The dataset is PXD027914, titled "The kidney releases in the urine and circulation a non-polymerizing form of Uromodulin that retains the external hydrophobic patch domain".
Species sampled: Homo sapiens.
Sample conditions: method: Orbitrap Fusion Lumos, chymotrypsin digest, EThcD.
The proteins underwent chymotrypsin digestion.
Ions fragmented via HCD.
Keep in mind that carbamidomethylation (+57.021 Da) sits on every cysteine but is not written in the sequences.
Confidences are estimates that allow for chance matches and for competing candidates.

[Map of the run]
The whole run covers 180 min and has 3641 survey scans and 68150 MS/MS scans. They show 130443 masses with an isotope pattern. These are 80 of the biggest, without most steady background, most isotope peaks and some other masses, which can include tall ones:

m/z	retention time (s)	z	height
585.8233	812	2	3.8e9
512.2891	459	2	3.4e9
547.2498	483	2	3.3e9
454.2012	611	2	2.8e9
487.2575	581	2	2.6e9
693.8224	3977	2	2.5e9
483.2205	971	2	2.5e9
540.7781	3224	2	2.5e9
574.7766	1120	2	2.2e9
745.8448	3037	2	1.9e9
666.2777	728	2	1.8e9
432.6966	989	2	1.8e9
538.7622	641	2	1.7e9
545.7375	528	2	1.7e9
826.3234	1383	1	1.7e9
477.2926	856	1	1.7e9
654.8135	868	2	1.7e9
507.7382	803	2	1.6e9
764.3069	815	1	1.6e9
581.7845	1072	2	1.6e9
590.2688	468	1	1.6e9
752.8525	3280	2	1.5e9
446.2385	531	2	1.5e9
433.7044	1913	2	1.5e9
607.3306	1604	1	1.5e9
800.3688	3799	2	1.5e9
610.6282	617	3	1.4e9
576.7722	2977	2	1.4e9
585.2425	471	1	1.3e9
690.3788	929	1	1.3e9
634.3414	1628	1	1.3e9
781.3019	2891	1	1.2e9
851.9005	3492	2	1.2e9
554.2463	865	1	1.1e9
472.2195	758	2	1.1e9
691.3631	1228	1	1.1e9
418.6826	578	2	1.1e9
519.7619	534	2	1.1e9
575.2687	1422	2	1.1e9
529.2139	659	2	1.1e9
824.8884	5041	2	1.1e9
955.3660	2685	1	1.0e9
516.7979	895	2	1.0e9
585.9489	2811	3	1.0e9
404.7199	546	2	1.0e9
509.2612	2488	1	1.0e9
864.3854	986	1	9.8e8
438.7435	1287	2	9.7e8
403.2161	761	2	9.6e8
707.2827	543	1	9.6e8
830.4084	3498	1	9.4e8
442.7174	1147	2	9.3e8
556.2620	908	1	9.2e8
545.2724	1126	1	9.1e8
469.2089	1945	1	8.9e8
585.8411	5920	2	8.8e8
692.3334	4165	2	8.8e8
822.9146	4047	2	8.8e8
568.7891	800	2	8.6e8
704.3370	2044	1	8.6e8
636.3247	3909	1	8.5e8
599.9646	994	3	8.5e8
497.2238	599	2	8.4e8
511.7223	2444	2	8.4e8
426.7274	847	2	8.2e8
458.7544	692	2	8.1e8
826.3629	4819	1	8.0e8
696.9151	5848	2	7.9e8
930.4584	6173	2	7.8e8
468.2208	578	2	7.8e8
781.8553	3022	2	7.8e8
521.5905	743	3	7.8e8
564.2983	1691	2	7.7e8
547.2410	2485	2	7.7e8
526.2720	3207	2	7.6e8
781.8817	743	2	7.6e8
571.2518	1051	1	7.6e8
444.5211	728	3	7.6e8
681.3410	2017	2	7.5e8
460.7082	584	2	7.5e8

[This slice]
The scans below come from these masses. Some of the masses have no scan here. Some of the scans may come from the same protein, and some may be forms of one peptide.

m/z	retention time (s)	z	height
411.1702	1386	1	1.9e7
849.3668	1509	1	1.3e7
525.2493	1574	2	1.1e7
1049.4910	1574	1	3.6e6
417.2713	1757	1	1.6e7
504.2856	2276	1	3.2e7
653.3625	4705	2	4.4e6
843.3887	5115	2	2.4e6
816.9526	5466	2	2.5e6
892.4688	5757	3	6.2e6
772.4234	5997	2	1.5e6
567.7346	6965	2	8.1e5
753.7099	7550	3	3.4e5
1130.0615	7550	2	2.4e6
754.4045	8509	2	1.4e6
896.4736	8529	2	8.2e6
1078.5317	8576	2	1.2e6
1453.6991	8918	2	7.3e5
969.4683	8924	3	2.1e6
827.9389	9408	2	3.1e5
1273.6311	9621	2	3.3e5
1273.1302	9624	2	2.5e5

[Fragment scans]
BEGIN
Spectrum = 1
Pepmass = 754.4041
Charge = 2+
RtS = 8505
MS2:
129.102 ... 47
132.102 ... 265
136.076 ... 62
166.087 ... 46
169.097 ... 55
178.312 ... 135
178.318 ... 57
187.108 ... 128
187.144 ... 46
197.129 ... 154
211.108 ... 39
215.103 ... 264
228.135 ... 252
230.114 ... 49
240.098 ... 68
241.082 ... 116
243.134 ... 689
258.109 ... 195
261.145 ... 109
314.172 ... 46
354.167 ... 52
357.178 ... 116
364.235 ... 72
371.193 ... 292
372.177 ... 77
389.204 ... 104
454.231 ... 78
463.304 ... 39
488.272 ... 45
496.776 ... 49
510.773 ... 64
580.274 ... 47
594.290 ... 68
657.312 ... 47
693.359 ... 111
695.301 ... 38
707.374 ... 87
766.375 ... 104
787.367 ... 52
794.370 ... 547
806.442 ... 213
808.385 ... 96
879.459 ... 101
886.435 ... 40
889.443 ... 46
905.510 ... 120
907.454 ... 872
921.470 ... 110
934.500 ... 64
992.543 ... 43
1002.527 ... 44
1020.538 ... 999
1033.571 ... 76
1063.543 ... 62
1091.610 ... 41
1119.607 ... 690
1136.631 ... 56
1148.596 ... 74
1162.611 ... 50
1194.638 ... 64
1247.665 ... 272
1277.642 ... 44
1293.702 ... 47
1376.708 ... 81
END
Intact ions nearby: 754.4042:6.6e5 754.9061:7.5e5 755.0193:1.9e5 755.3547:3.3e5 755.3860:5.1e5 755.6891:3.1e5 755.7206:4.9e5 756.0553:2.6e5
Candidates:
  VDVDDLHIIVQEL | 99%
Protein: von Willebrand factor A domain-containing protein 1 (VWA1, Q6PCB0)
Fragment matches: 132.102 -> y1, 187.108 -> a2, 215.103 -> b2, 228.135 -> int. VQ, 230.114 -> int. QE-CO, 240.098 -> int. QE-H2O, 243.134 -> y2-H2O, 258.109 -> int. QE, 261.145 -> y2, 314.172 -> b3, 357.178 -> int. VQE, 364.235 -> int. LHI, 371.193 -> y3-H2O, 372.177 -> y3-NH3, 389.204 -> y3, 454.231 -> b8++, 463.304 -> int. HIIV, 488.272 -> y4, 510.773 -> b9++, 657.312 -> b6, 766.375 -> a7, 794.370 -> b7, 879.459 -> a8, 889.443 -> b8-H2O, 907.454 -> b8, 992.543 -> a9, 1002.527 -> b9-H2O, 1020.538 -> b9, 1091.610 -> a10, 1119.607 -> b10, 1194.638 -> y10, 1247.665 -> b11, 1293.702 -> y11, 1376.708 -> b12

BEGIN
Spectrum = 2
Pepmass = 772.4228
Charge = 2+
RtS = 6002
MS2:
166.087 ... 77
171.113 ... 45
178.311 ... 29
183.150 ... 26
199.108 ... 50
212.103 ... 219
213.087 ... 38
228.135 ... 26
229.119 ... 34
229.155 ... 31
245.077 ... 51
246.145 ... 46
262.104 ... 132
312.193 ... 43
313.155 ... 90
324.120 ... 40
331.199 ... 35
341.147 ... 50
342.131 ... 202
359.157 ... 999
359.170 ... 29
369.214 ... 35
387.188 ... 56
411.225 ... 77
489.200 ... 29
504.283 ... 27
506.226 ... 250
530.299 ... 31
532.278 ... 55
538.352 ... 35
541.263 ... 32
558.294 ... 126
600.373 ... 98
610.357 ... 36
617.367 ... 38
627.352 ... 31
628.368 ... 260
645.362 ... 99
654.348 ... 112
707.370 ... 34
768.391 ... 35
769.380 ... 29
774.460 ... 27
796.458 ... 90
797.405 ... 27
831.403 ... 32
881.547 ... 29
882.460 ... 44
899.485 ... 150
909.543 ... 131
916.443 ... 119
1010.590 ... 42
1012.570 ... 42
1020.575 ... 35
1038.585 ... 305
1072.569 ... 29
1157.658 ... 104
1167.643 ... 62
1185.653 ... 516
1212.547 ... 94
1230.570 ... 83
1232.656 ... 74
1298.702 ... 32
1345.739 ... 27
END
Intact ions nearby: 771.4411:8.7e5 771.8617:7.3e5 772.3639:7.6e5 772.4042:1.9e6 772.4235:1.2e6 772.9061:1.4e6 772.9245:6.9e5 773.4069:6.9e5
Candidates:
  TPIGYIPKEDALNL | 90%
Protein: Phosphoenolpyruvate carboxykinase, cytosolic [GTP] (PCK1, P35558)
Fragment matches: 171.113 -> a2, 199.108 -> b2, 228.135 -> y2-H2O, 229.119 -> y2-NH3, 246.145 -> y2, 312.193 -> b3, 369.214 -> b4, 504.283 -> a5, 532.278 -> b5, 617.367 -> a6, 627.352 -> b6-H2O, 645.362 -> b6, 882.460 -> y8-NH3, 899.485 -> y8, 1012.570 -> y9, 1232.656 -> y11, 1298.702 -> b12, 1345.739 -> y12

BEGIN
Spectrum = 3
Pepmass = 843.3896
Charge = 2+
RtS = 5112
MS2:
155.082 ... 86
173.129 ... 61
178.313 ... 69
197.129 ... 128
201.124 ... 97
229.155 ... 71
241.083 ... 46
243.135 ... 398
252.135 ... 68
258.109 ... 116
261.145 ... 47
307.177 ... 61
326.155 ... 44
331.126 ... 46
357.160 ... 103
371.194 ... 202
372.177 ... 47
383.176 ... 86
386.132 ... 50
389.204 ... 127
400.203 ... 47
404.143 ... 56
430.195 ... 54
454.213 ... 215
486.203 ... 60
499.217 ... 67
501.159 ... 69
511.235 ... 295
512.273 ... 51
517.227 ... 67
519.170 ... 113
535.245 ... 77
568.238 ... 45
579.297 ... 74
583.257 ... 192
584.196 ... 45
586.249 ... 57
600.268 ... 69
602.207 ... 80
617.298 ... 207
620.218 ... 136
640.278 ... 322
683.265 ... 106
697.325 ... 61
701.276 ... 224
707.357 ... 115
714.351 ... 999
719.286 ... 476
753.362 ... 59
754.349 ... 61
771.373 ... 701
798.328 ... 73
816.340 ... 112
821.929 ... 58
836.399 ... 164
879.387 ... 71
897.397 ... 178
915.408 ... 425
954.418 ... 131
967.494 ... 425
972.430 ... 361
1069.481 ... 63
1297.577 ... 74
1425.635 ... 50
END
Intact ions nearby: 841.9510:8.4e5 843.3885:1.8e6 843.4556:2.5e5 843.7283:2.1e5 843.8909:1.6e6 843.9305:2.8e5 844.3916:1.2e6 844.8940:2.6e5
Candidates:
  VTDGGSSDPVGPPMQEL | 99%
Protein: von Willebrand factor A domain-containing protein 1 (VWA1, Q6PCB0)
Fragment matches: 155.082 -> int. GP, 173.129 -> a2, 197.129 -> int. PV, 201.124 -> b2, 243.135 -> y2-H2O, 252.135 -> int. GPP, 258.109 -> int. QE, 261.145 -> y2, 326.155 -> int. PPM, 331.126 -> int. TDGG, 357.160 -> int. PMQ, 371.194 -> y3-H2O, 372.177 -> y3-NH3, 383.176 -> int. GPPM, 389.204 -> y3, 430.195 -> b5, 454.213 -> int. PPMQ, 486.203 -> int. PMQE, 499.217 -> b6-H2O, 517.227 -> b6, 579.297 -> int. PVGPPM, 583.257 -> int. PPMQE, 586.249 -> b7-H2O, 600.268 -> y5-NH3, 617.298 -> y5, 697.325 -> y6-NH3, 701.276 -> b8-H2O, 714.351 -> y6, 719.286 -> b8, 753.362 -> y7-H2O, 754.349 -> y7-NH3, 771.373 -> y7, 798.328 -> b9-H2O, 816.340 -> b9, 897.397 -> b10-H2O, 915.408 -> b10, 954.418 -> b11-H2O, 967.494 -> y9, 972.430 -> b11, 1069.481 -> b12, 1297.577 -> b14, 1425.635 -> b15

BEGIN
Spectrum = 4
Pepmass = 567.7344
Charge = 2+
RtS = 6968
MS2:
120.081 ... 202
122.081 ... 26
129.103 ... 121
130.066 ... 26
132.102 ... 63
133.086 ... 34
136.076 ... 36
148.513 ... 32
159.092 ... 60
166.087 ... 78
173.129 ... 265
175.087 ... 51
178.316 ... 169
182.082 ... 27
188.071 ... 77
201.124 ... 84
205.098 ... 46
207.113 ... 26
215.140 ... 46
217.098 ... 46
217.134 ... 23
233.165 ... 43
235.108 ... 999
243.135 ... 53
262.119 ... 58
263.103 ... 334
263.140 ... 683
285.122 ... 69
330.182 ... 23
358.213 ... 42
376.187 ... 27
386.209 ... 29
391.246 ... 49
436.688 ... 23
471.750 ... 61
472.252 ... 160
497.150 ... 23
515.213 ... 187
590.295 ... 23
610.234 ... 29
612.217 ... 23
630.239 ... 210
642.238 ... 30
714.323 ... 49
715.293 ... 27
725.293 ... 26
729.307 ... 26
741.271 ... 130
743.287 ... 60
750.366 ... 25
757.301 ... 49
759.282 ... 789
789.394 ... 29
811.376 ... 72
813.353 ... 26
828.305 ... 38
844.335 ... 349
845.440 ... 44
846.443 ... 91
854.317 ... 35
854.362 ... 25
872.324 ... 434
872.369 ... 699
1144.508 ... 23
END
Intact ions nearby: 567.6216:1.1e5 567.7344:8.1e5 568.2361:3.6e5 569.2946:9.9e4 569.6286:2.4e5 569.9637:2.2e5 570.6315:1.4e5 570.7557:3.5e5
Candidates: no reliable match

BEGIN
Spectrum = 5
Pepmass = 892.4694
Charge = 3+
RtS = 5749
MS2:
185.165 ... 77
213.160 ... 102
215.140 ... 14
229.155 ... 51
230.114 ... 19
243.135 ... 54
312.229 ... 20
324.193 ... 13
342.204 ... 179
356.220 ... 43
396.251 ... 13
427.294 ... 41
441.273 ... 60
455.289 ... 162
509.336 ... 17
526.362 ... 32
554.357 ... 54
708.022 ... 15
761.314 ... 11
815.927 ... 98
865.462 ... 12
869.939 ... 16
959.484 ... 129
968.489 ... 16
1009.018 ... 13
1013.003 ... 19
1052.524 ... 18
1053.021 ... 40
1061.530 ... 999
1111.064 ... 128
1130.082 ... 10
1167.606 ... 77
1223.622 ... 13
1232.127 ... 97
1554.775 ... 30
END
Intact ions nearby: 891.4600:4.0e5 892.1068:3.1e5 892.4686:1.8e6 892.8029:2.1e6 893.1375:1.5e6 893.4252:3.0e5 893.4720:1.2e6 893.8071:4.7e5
Candidates:
  VLELVPSAQPGAARRQQLPGN[Deamidated]ATDW | 80%
Protein: von Willebrand factor A domain-containing protein 1 (VWA1, Q6PCB0), if the peptide is right
Fragment matches: 185.165 -> a2, 213.160 -> b2, 215.140 -> int. LE-CO, 243.135 -> int. LE, 324.193 -> b3-H2O, 342.204 -> b3, 356.220 -> int. LEL, 427.294 -> a4, 441.273 -> int. RRQ, 455.289 -> b4, 526.362 -> a5, 554.357 -> b5, 761.314 -> y7, 869.939 -> y16++, 1013.003 -> y19++, 1052.524 -> y20-H2O++, 1053.021 -> y20-NH3++, 1061.530 -> y20++, 1111.064 -> y21++, 1167.606 -> y22++, 1223.622 -> y23-NH3++, 1232.127 -> y23++

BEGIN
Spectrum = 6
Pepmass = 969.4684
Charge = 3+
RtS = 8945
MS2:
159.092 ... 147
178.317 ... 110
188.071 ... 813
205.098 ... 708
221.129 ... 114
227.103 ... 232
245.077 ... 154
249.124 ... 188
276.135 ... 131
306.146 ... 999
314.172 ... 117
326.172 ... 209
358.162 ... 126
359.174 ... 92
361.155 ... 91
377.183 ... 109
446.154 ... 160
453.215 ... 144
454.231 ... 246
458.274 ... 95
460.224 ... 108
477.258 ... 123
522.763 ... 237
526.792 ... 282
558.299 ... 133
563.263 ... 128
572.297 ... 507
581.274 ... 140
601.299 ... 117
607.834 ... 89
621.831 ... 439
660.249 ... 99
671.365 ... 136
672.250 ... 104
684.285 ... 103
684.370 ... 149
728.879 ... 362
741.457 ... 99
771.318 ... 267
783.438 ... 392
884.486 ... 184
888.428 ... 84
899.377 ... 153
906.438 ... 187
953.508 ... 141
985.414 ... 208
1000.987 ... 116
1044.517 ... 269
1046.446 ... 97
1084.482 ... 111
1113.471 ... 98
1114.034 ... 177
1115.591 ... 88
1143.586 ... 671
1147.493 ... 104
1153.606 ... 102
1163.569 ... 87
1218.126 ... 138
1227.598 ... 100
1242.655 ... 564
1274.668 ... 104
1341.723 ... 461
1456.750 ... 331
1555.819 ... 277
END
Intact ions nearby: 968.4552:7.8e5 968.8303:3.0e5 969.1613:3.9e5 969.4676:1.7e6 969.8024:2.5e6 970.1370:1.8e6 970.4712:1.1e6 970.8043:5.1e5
Candidates:
  ISRTPEVTCVVVDVSQDDPEVQFTW | 99%
Fragment matches: 159.092 -> imm(W), 205.098 -> y1, 221.129 -> b4-NH3++, 227.103 -> int. PE, 249.124 -> int. FT, 276.135 -> int. QF, 306.146 -> y2, 314.172 -> int. VVD, 326.172 -> int. PEV, 359.174 -> int. CVV, 361.155 -> int. VTC, 377.183 -> int. QFT, 446.154 -> int. SQDD, 453.215 -> y3, 454.231 -> int. PEVQ, 458.274 -> b4, 460.224 -> int. VTCV, 522.763 -> b9++, 563.263 -> y4-H2O, 572.297 -> b10++, 581.274 -> y4, 601.299 -> int. PEVQF, 621.831 -> b11++, 671.365 -> b12++, 684.370 -> b6, 728.879 -> b13++, 783.438 -> b7, 884.486 -> b8, 888.428 -> y7-H2O, 906.438 -> y7, 1000.987 -> b18++, 1044.517 -> b9, 1114.034 -> b20++, 1115.591 -> a10, 1143.586 -> b10, 1163.569 -> b21++, 1227.598 -> b22++, 1242.655 -> b11, 1341.723 -> b12, 1456.750 -> b13, 1555.819 -> b14

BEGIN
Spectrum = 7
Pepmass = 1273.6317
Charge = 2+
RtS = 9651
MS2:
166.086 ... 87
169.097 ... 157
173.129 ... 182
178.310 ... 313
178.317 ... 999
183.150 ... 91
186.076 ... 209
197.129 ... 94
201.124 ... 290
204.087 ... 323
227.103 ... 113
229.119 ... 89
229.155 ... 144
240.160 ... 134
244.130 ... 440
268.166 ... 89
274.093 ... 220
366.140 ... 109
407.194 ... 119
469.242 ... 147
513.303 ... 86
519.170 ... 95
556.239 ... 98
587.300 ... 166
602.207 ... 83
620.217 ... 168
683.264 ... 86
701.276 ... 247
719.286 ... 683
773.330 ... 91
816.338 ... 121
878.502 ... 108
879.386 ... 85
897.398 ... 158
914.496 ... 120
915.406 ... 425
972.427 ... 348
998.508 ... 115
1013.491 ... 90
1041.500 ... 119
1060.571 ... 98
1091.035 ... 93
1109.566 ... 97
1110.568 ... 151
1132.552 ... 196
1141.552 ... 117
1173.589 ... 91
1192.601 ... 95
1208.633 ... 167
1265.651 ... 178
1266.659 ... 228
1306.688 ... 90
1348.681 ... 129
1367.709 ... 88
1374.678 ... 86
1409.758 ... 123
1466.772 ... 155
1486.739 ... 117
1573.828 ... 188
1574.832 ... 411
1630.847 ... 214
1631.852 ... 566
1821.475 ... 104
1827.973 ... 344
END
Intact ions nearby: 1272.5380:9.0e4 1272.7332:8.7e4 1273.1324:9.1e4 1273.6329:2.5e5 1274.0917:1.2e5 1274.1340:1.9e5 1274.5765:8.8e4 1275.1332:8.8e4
Candidates:
  VTDGGSSDPVGPPMQELKDLGVTVF as its M+1 isotope | 75%
  VTDGGSSDPVGPPMQ[Deamidated]ELKDLGVTVF | 10%
The extra dalton could be deamidation or an isotope peak.
Protein: von Willebrand factor A domain-containing protein 1 (VWA1, Q6PCB0)
Fragment matches for the first candidate: 166.086 -> y1, 173.129 -> a2, 201.124 -> b2, 701.276 -> b8-H2O, 719.286 -> b8, 816.338 -> b9, 878.502 -> y8, 897.398 -> b10-H2O, 915.406 -> b10, 972.427 -> b11, 1132.552 -> b23-NH3++, 1573.828 -> y14, 1574.832 -> y14 isotope, 1630.847 -> y15, 1631.852 -> y15 isotope

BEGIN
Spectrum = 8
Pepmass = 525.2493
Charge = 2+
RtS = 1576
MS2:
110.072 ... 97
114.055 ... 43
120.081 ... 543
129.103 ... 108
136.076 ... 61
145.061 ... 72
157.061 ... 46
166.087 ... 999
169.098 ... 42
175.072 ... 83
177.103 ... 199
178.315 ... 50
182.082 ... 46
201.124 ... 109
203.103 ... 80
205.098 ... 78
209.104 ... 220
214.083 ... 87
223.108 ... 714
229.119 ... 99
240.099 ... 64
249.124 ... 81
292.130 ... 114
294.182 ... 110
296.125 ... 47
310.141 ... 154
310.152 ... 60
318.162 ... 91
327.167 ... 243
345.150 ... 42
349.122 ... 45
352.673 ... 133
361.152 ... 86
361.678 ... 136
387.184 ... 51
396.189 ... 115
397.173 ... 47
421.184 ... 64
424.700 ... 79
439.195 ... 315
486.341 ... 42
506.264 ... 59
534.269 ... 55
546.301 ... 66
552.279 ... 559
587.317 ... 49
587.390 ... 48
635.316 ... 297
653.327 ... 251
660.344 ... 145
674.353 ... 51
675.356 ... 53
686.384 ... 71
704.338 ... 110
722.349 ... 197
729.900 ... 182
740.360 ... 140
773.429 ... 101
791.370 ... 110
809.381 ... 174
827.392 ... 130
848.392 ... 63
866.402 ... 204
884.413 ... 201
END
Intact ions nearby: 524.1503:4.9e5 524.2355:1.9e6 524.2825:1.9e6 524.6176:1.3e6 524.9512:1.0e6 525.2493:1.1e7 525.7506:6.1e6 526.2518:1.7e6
Candidates:
  HATEITSSGF | 99%
Protein: von Willebrand factor A domain-containing protein 1 (VWA1, Q6PCB0)
Fragment matches: 110.072 -> imm(H), 120.081 -> imm(F), 145.061 -> int. SG, 157.061 -> int. SS-H2O, 166.087 -> y1, 175.072 -> int. SS, 205.098 -> y2-H2O, 209.104 -> b2, 223.108 -> y2, 292.130 -> y3-H2O, 310.141 -> y3, 310.152 -> b3, 318.162 -> b6-H2O++, 327.167 -> b6++, 361.678 -> b7-H2O++, 397.173 -> y4, 421.184 -> b4-H2O, 439.195 -> b4, 534.269 -> b5-H2O, 552.279 -> b5, 635.316 -> b6-H2O, 653.327 -> b6, 722.349 -> b7-H2O, 740.360 -> b7, 809.381 -> b8-H2O, 827.392 -> b8, 866.402 -> b9-H2O, 884.413 -> b9

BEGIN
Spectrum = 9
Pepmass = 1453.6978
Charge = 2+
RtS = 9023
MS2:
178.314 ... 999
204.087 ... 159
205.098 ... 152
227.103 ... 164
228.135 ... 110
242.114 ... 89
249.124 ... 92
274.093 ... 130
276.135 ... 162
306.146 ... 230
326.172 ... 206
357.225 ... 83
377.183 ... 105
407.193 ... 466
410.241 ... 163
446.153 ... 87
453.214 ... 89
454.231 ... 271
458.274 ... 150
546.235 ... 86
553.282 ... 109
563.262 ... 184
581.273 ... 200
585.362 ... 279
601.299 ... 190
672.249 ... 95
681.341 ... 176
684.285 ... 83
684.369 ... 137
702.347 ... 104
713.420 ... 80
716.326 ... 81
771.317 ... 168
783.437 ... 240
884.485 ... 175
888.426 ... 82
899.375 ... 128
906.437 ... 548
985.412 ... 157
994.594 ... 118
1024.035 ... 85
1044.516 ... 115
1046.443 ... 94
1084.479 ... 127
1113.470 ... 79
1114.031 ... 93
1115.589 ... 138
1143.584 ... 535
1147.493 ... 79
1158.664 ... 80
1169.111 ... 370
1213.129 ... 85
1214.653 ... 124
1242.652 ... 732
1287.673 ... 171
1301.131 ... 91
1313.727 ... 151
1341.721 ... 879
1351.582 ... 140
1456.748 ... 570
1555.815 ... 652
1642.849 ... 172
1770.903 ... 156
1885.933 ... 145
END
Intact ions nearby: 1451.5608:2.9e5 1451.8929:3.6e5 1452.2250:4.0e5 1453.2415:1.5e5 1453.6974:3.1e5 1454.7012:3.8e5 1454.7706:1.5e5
Same neutral mass as scan 6, in a different charge state. Shared peaks include scan 6's b13, b14, b20++, y1, y2, y3, y4 and y7.
Candidates:
  ISRTPEVTCVVVDVSQDDPEVQFTW | 99%
Fragment matches: 205.098 -> y1, 227.103 -> int. PE, 228.135 -> int. VQ, 249.124 -> int. FT, 276.135 -> int. QF, 306.146 -> y2, 326.172 -> int. PEV, 357.225 -> b3, 377.183 -> int. QFT, 446.153 -> int. SQDD, 453.214 -> y3, 454.231 -> int. PEVQ, 458.274 -> b4, 563.262 -> y4-H2O, 581.273 -> y4, 601.299 -> int. PEVQF, 684.369 -> b6, 702.347 -> int. PEVQFT, 783.437 -> b7, 884.485 -> b8, 888.426 -> y7-H2O, 906.437 -> y7, 1044.516 -> b9, 1114.031 -> b20++, 1115.589 -> a10, 1143.584 -> b10, 1214.653 -> a11, 1242.652 -> b11, 1301.131 -> b23++, 1313.727 -> a12, 1341.721 -> b12, 1351.582 -> y11, 1456.748 -> b13, 1555.815 -> b14, 1642.849 -> b15, 1770.903 -> b16, 1885.933 -> b17

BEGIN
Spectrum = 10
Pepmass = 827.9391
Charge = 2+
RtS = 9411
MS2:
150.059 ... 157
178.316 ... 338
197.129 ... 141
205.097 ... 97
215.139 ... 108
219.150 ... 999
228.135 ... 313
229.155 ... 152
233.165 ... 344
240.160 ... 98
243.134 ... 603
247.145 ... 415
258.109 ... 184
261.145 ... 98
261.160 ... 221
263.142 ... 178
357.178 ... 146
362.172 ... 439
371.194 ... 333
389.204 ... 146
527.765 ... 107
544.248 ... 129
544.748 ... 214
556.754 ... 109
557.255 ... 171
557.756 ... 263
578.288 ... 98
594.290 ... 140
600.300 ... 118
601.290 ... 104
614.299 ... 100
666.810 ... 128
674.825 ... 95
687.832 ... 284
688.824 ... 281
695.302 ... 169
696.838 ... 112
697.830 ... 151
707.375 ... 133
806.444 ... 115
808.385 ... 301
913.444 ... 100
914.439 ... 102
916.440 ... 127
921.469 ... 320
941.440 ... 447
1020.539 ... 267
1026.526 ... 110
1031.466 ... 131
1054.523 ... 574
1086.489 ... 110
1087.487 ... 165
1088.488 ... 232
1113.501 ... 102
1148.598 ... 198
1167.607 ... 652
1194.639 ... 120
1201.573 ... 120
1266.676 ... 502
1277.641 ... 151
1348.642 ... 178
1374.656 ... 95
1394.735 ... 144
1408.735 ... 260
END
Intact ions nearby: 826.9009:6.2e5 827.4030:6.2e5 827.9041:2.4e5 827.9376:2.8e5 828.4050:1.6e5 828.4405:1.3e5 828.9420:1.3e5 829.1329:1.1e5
Against scan 1, the neutral mass is about 147.07 Da heavier. Shared peaks include scan 1's y2, y3 and y10. Shifted by that mass, divided by the ion's charge: that scan's b2 to 362.172 (b3 here), b7 to 941.440 (b8 here), b8 to 1054.523 (b9 here), b8++ to 527.765 (b9++ here), b9 to 1167.607 (b10 here).
Candidates:
  FVDVDDLHIIVQEL | 99%
Protein: von Willebrand factor A domain-containing protein 1 (VWA1, Q6PCB0)
Fragment matches: 219.150 -> a2, 228.135 -> int. VQ, 243.134 -> y2-H2O, 247.145 -> b2, 258.109 -> int. QE, 261.145 -> y2, 357.178 -> int. VQE, 362.172 -> b3, 371.194 -> y3-H2O, 389.204 -> y3, 527.765 -> b9++, 913.444 -> a8, 914.439 -> a8 isotope, 941.440 -> b8, 1026.526 -> a9, 1054.523 -> b9, 1167.607 -> b10, 1194.639 -> y10, 1266.676 -> b11, 1394.735 -> b12, 1408.735 -> y12

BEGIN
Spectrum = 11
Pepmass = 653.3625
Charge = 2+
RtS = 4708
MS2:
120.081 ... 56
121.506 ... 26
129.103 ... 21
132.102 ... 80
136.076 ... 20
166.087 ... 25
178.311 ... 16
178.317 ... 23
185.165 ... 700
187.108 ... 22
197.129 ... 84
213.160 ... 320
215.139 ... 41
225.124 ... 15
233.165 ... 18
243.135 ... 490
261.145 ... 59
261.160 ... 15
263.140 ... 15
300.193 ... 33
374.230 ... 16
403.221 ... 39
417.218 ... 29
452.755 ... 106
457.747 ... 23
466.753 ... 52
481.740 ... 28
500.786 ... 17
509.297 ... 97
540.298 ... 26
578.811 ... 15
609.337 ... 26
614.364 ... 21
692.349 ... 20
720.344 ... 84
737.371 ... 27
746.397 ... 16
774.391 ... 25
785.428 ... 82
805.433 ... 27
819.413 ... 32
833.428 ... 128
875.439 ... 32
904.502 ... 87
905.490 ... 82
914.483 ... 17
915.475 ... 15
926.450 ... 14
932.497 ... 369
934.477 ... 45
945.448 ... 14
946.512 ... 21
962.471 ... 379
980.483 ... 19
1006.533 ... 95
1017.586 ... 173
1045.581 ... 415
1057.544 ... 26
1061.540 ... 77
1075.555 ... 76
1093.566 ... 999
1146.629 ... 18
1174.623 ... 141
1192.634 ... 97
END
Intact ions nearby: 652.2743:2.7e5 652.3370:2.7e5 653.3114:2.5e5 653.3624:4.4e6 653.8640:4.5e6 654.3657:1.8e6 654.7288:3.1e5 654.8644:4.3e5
Candidates:
  IVSTGRGNFLEL | 99%
Protein: von Willebrand factor A domain-containing protein 1 (VWA1, Q6PCB0)
Fragment matches: 120.081 -> imm(F), 132.102 -> y1, 185.165 -> a2, 187.108 -> int. VS, 213.160 -> b2, 233.165 -> int. FL-CO, 243.135 -> y2-H2O, 261.145 -> y2, 261.160 -> int. FL, 300.193 -> b3, 374.230 -> y3, 457.747 -> b9-H2O++, 466.753 -> b9++, 578.811 -> b11-H2O++, 614.364 -> b6, 785.428 -> b8, 904.502 -> a9, 905.490 -> y8, 914.483 -> b9-H2O, 915.475 -> b9-NH3, 932.497 -> b9, 1006.533 -> y9, 1017.586 -> a10, 1045.581 -> b10, 1075.555 -> y10-H2O, 1093.566 -> y10, 1146.629 -> a11, 1174.623 -> b11, 1192.634 -> y11

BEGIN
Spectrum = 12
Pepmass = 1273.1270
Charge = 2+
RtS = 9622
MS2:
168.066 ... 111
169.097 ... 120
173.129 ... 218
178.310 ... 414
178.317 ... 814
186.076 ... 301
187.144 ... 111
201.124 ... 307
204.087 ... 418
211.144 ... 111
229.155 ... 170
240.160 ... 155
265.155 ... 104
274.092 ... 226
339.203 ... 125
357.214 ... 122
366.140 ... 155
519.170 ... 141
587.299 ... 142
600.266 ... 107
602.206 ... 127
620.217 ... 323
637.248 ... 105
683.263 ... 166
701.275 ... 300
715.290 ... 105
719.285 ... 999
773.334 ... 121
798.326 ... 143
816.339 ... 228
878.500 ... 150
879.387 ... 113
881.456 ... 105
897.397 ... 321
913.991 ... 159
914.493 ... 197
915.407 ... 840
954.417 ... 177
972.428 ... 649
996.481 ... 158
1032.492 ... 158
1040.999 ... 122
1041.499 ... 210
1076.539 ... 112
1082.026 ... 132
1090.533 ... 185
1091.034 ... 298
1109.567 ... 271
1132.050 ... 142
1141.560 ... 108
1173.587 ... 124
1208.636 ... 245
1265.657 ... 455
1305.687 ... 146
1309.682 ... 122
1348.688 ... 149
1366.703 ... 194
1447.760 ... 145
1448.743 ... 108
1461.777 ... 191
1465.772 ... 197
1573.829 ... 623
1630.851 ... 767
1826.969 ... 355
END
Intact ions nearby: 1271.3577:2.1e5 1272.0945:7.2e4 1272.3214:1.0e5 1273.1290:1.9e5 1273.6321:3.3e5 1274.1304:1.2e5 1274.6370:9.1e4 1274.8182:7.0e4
Compared with scan 3, this peptide measures about 859.47 Da heavier. The peaks in common include scan 3's b2, b8, b9, b10 and b11. Shifted by that mass: scan 3's y6 to 1573.829 (y14 here), y7 to 1630.851 (y15 here), y9 to 1826.969 (y17 here).
Candidates:
  VTDGGSSDPVGPPMQELKDLGVTVF | 90%
Protein: von Willebrand factor A domain-containing protein 1 (VWA1, Q6PCB0)
Fragment matches: 173.129 -> a2, 201.124 -> b2, 265.155 -> y2, 357.214 -> int. LKD, 701.275 -> b8-H2O, 719.285 -> b8, 798.326 -> b9-H2O, 816.339 -> b9, 878.500 -> y8, 897.397 -> b10-H2O, 913.991 -> y17++, 914.493 -> y17++ isotope, 915.407 -> b10, 954.417 -> b11-H2O, 972.428 -> b11, 1032.492 -> b21-NH3++, 1040.999 -> b21++, 1041.499 -> b21++ isotope, 1082.026 -> b22-NH3++, 1090.533 -> b22++, 1091.034 -> b22++ isotope, 1132.050 -> b23-H2O++, 1573.829 -> y14, 1630.851 -> y15, 1826.969 -> y17

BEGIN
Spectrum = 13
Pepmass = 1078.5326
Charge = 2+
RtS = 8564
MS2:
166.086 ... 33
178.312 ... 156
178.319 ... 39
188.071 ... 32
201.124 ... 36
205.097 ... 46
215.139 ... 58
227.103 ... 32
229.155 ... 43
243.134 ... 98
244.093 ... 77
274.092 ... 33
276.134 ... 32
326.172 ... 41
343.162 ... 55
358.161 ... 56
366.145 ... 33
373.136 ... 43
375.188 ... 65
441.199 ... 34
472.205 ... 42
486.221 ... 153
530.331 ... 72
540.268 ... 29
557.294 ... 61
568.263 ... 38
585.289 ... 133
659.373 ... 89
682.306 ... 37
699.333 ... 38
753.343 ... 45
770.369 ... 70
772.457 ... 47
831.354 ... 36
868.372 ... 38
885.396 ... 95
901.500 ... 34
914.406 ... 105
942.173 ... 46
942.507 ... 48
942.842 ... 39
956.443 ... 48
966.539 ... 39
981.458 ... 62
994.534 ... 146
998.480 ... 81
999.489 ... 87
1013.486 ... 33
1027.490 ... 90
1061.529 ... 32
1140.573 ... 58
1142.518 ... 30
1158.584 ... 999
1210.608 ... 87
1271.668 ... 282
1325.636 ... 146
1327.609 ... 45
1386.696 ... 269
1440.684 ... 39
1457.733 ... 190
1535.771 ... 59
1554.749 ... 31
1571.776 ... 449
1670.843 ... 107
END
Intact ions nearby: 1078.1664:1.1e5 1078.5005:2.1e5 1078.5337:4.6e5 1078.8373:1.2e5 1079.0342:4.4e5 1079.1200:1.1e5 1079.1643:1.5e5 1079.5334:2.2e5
Candidates:
  LEDQVNADLPCEIEREIL | 99%
Protein: Phosphoenolpyruvate carboxykinase, cytosolic [GTP] (PCK1, P35558)
Fragment matches: 215.139 -> a2, 243.134 -> b2, 244.093 -> int. DQ, 326.172 -> int. DLP, 343.162 -> int. DQV, 358.161 -> b3, 373.136 -> int. EDQ, 472.205 -> int. EDQV, 486.221 -> b4, 530.331 -> y4, 557.294 -> a5, 568.263 -> b5-NH3, 585.289 -> b5, 659.373 -> y5, 682.306 -> b6-NH3, 699.333 -> b6, 753.343 -> b7-NH3, 770.369 -> b7, 772.457 -> y6, 868.372 -> b8-NH3, 885.396 -> b8, 901.500 -> y7, 956.443 -> b16++, 981.458 -> b9-NH3, 998.480 -> b9, 999.489 -> b9 isotope, 1013.486 -> y17-NH3++, 1061.529 -> y8, 1140.573 -> y9-H2O, 1158.584 -> y9, 1271.668 -> y10, 1386.696 -> y11, 1457.733 -> y12, 1554.749 -> y13-NH3, 1571.776 -> y13, 1670.843 -> y14

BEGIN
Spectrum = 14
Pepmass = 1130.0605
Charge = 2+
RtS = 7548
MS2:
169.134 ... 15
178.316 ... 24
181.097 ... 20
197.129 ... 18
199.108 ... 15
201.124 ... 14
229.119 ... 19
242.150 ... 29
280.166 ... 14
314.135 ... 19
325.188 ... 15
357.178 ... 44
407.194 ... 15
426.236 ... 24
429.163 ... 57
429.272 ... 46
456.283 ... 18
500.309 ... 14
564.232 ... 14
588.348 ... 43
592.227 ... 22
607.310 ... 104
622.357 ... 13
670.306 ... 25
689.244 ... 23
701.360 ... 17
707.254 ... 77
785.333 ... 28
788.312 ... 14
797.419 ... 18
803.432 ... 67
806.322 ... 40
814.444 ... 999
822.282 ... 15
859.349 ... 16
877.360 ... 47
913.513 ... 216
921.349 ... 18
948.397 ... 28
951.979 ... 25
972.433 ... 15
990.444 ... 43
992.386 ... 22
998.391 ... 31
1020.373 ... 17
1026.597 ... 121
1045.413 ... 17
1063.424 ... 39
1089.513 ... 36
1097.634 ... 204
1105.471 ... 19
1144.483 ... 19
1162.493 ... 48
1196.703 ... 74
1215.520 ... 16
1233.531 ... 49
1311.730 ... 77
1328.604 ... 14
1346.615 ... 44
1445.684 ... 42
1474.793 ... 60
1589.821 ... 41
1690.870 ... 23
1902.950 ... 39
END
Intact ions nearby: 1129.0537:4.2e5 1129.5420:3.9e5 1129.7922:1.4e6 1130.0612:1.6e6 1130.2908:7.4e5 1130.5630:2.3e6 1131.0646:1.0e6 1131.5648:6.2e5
Candidates:
  AGLDPDTDYDVALVPESNVRL | 99%
Protein: von Willebrand factor A domain-containing protein 1 (VWA1, Q6PCB0)
Fragment matches: 169.134 -> int. VP-CO, 197.129 -> int. VP, 201.124 -> int. LD-CO, 229.119 -> int. LD, 242.150 -> b3, 314.135 -> int. PDT, 357.178 -> b4, 429.163 -> int. DPDT, 588.348 -> y5, 592.227 -> int. PDTDY, 670.306 -> b7, 707.254 -> int. PDTDYD, 785.333 -> b8, 797.419 -> y7-NH3, 814.444 -> y7, 913.513 -> y8, 948.397 -> b9, 951.979 -> y17++, 1026.597 -> y9, 1045.413 -> b10-H2O, 1063.424 -> b10, 1097.634 -> y10, 1144.483 -> b11-H2O, 1162.493 -> b11, 1196.703 -> y11, 1215.520 -> b12-H2O, 1233.531 -> b12, 1311.730 -> y12, 1328.604 -> b13-H2O, 1346.615 -> b13, 1445.684 -> b14, 1474.793 -> y13, 1589.821 -> y14, 1690.870 -> y15, 1902.950 -> y17

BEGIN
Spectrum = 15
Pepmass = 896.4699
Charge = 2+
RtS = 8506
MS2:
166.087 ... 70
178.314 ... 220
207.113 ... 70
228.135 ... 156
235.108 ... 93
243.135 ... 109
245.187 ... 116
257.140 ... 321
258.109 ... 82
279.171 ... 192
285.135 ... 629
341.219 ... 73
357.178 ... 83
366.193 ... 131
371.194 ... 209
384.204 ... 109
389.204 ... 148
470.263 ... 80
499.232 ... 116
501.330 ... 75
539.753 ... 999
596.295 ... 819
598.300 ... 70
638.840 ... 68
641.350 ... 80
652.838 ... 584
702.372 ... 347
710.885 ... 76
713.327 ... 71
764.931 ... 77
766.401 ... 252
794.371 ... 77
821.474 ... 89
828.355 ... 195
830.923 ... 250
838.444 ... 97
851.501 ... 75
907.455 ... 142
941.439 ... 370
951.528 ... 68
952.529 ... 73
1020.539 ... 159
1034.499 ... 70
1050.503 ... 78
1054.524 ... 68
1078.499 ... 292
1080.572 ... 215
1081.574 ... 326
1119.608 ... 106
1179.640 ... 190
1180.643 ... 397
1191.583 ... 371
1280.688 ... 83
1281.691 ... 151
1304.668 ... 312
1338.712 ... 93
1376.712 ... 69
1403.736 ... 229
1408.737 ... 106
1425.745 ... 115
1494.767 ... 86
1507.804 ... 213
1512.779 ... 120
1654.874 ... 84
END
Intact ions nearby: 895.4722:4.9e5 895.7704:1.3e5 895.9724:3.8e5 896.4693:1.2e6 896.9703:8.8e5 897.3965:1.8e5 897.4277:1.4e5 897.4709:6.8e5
Compared with scan 10, the neutral mass is about 137.06 Da heavier. The peaks in common include that scan's y3 and y12. Moved by the same mass, divided by the ion's charge: that scan's b2 to 384.204 (b3 here), b3 to 499.232 (b4 here), b8 to 1078.499 (b9 here), b9 to 1191.583 (b10 here), b9++ to 596.295 (b10++ here).
Candidates:
  HFVDVDDLHIIVQEL | 99%
Protein: von Willebrand factor A domain-containing protein 1 (VWA1, Q6PCB0)
Fragment matches: 243.135 -> y2-H2O, 257.140 -> a2, 258.109 -> int. QE, 285.135 -> b2, 341.219 -> int. IVQ, 357.178 -> int. VQE, 366.193 -> b3-H2O, 371.194 -> y3-H2O, 384.204 -> b3, 389.204 -> y3, 470.263 -> y4-H2O, 499.232 -> b4, 539.753 -> b9++, 596.295 -> b10++, 598.300 -> b5, 638.840 -> y11-NH3++, 652.838 -> b11++, 702.372 -> b12++, 713.327 -> b6, 766.401 -> b13++, 828.355 -> b7, 830.923 -> b14++, 851.501 -> y7, 941.439 -> b8, 1050.503 -> a9, 1078.499 -> b9, 1191.583 -> b10, 1304.668 -> b11, 1403.736 -> b12, 1408.737 -> y12, 1507.804 -> y13, 1654.874 -> y14
Likely also present: GGLPRLEDLEVTGSSFL/2 at m/z 895.47, with 228.135 -> b3, 279.171 -> y2, 838.444 -> b8, 951.528 -> b9, 1080.572 -> b10, 1179.640 -> b11, 1280.688 -> b12

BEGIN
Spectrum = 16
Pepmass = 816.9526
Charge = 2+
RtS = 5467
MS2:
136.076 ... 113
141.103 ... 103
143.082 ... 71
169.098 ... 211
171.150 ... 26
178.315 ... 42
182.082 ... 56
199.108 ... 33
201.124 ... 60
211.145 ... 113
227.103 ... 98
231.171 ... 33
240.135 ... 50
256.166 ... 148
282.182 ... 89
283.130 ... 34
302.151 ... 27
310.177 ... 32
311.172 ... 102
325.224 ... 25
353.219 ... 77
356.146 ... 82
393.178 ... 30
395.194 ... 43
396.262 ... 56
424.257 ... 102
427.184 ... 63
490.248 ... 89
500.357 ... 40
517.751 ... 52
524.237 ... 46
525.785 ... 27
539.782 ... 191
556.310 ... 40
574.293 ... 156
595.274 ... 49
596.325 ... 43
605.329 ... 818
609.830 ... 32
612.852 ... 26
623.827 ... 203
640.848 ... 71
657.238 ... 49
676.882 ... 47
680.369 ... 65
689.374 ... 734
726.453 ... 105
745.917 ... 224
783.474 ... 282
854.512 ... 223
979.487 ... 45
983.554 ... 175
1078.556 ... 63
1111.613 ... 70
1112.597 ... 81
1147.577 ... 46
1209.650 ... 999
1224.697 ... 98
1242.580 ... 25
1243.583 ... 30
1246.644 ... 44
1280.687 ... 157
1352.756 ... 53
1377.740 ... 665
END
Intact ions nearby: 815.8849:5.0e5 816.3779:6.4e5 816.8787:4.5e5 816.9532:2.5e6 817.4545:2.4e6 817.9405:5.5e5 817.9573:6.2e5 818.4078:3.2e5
Candidates:
  AALPAPEEAGPERIVI | 99%
Protein: von Willebrand factor A domain-containing protein 1 (VWA1, Q6PCB0)
Fragment matches: 141.103 -> int. PA-CO, 143.082 -> b2, 169.098 -> int. PA, 199.108 -> int. PE-CO, 211.145 -> int. LP, 227.103 -> int. PE, 231.171 -> y2, 256.166 -> b3, 282.182 -> int. ALP, 325.224 -> a4, 353.219 -> b4, 356.146 -> int. PEE, 395.194 -> int. PAPE, 396.262 -> a5, 424.257 -> b5, 427.184 -> int. APEE, 500.357 -> y4, 524.237 -> int. PAPEE, 595.274 -> int. PAPEEA, 596.325 -> y11-H2O++, 605.329 -> y11++, 640.848 -> y12++, 680.369 -> y13-H2O++, 689.374 -> y13++, 726.453 -> y6, 745.917 -> y14++, 783.474 -> y7, 854.512 -> y8, 983.554 -> y9, 1112.597 -> y10, 1209.650 -> y11, 1280.687 -> y12, 1377.740 -> y13

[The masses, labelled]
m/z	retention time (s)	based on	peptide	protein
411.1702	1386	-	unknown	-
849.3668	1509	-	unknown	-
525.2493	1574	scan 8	HATEITSSGF	VWA1
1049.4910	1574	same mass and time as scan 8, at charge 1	HATEITSSGF	VWA1
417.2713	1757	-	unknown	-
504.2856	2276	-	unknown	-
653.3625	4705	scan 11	IVSTGRGNFLEL	VWA1
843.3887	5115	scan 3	VTDGGSSDPVGPPMQEL	VWA1
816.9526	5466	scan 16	AALPAPEEAGPERIVI	VWA1
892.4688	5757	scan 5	VLELVPSAQPGAARRQQLPGN[Deamidated]ATDW (uncertain)	VWA1, if the peptide is right
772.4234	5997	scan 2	TPIGYIPKEDALNL	PCK1
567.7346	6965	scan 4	unknown	-
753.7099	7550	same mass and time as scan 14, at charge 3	AGLDPDTDYDVALVPESNVRL	VWA1
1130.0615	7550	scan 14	AGLDPDTDYDVALVPESNVRL	VWA1
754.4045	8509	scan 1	VDVDDLHIIVQEL	VWA1
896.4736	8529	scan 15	HFVDVDDLHIIVQEL	VWA1
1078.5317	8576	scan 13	LEDQVNADLPCEIEREIL	PCK1
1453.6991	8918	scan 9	ISRTPEVTCVVVDVSQDDPEVQFTW	-
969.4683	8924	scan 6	ISRTPEVTCVVVDVSQDDPEVQFTW	-
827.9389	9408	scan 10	FVDVDDLHIIVQEL	VWA1
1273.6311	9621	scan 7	VTDGGSSDPVGPPMQELKDLGVTVF as its M+1 isotope (uncertain)	VWA1
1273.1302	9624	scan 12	VTDGGSSDPVGPPMQELKDLGVTVF	VWA1

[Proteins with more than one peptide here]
- Scans 1, 3, 7, 8, 10, 11, 12, 14, 15 and 16: 9 peptides of von Willebrand factor A domain-containing protein 1 (VWA1, Q6PCB0). These scans cover residues 142-178, 191-205, 219-228, 271-291 and 325-340 of its 445 residues. Scan 5 may belong here too.
- Scans 2 and 13: 2 peptides of Phosphoenolpyruvate carboxykinase, cytosolic [GTP] (PCK1, P35558). These scans cover residues 553-566 and 596-613 of its 622 residues.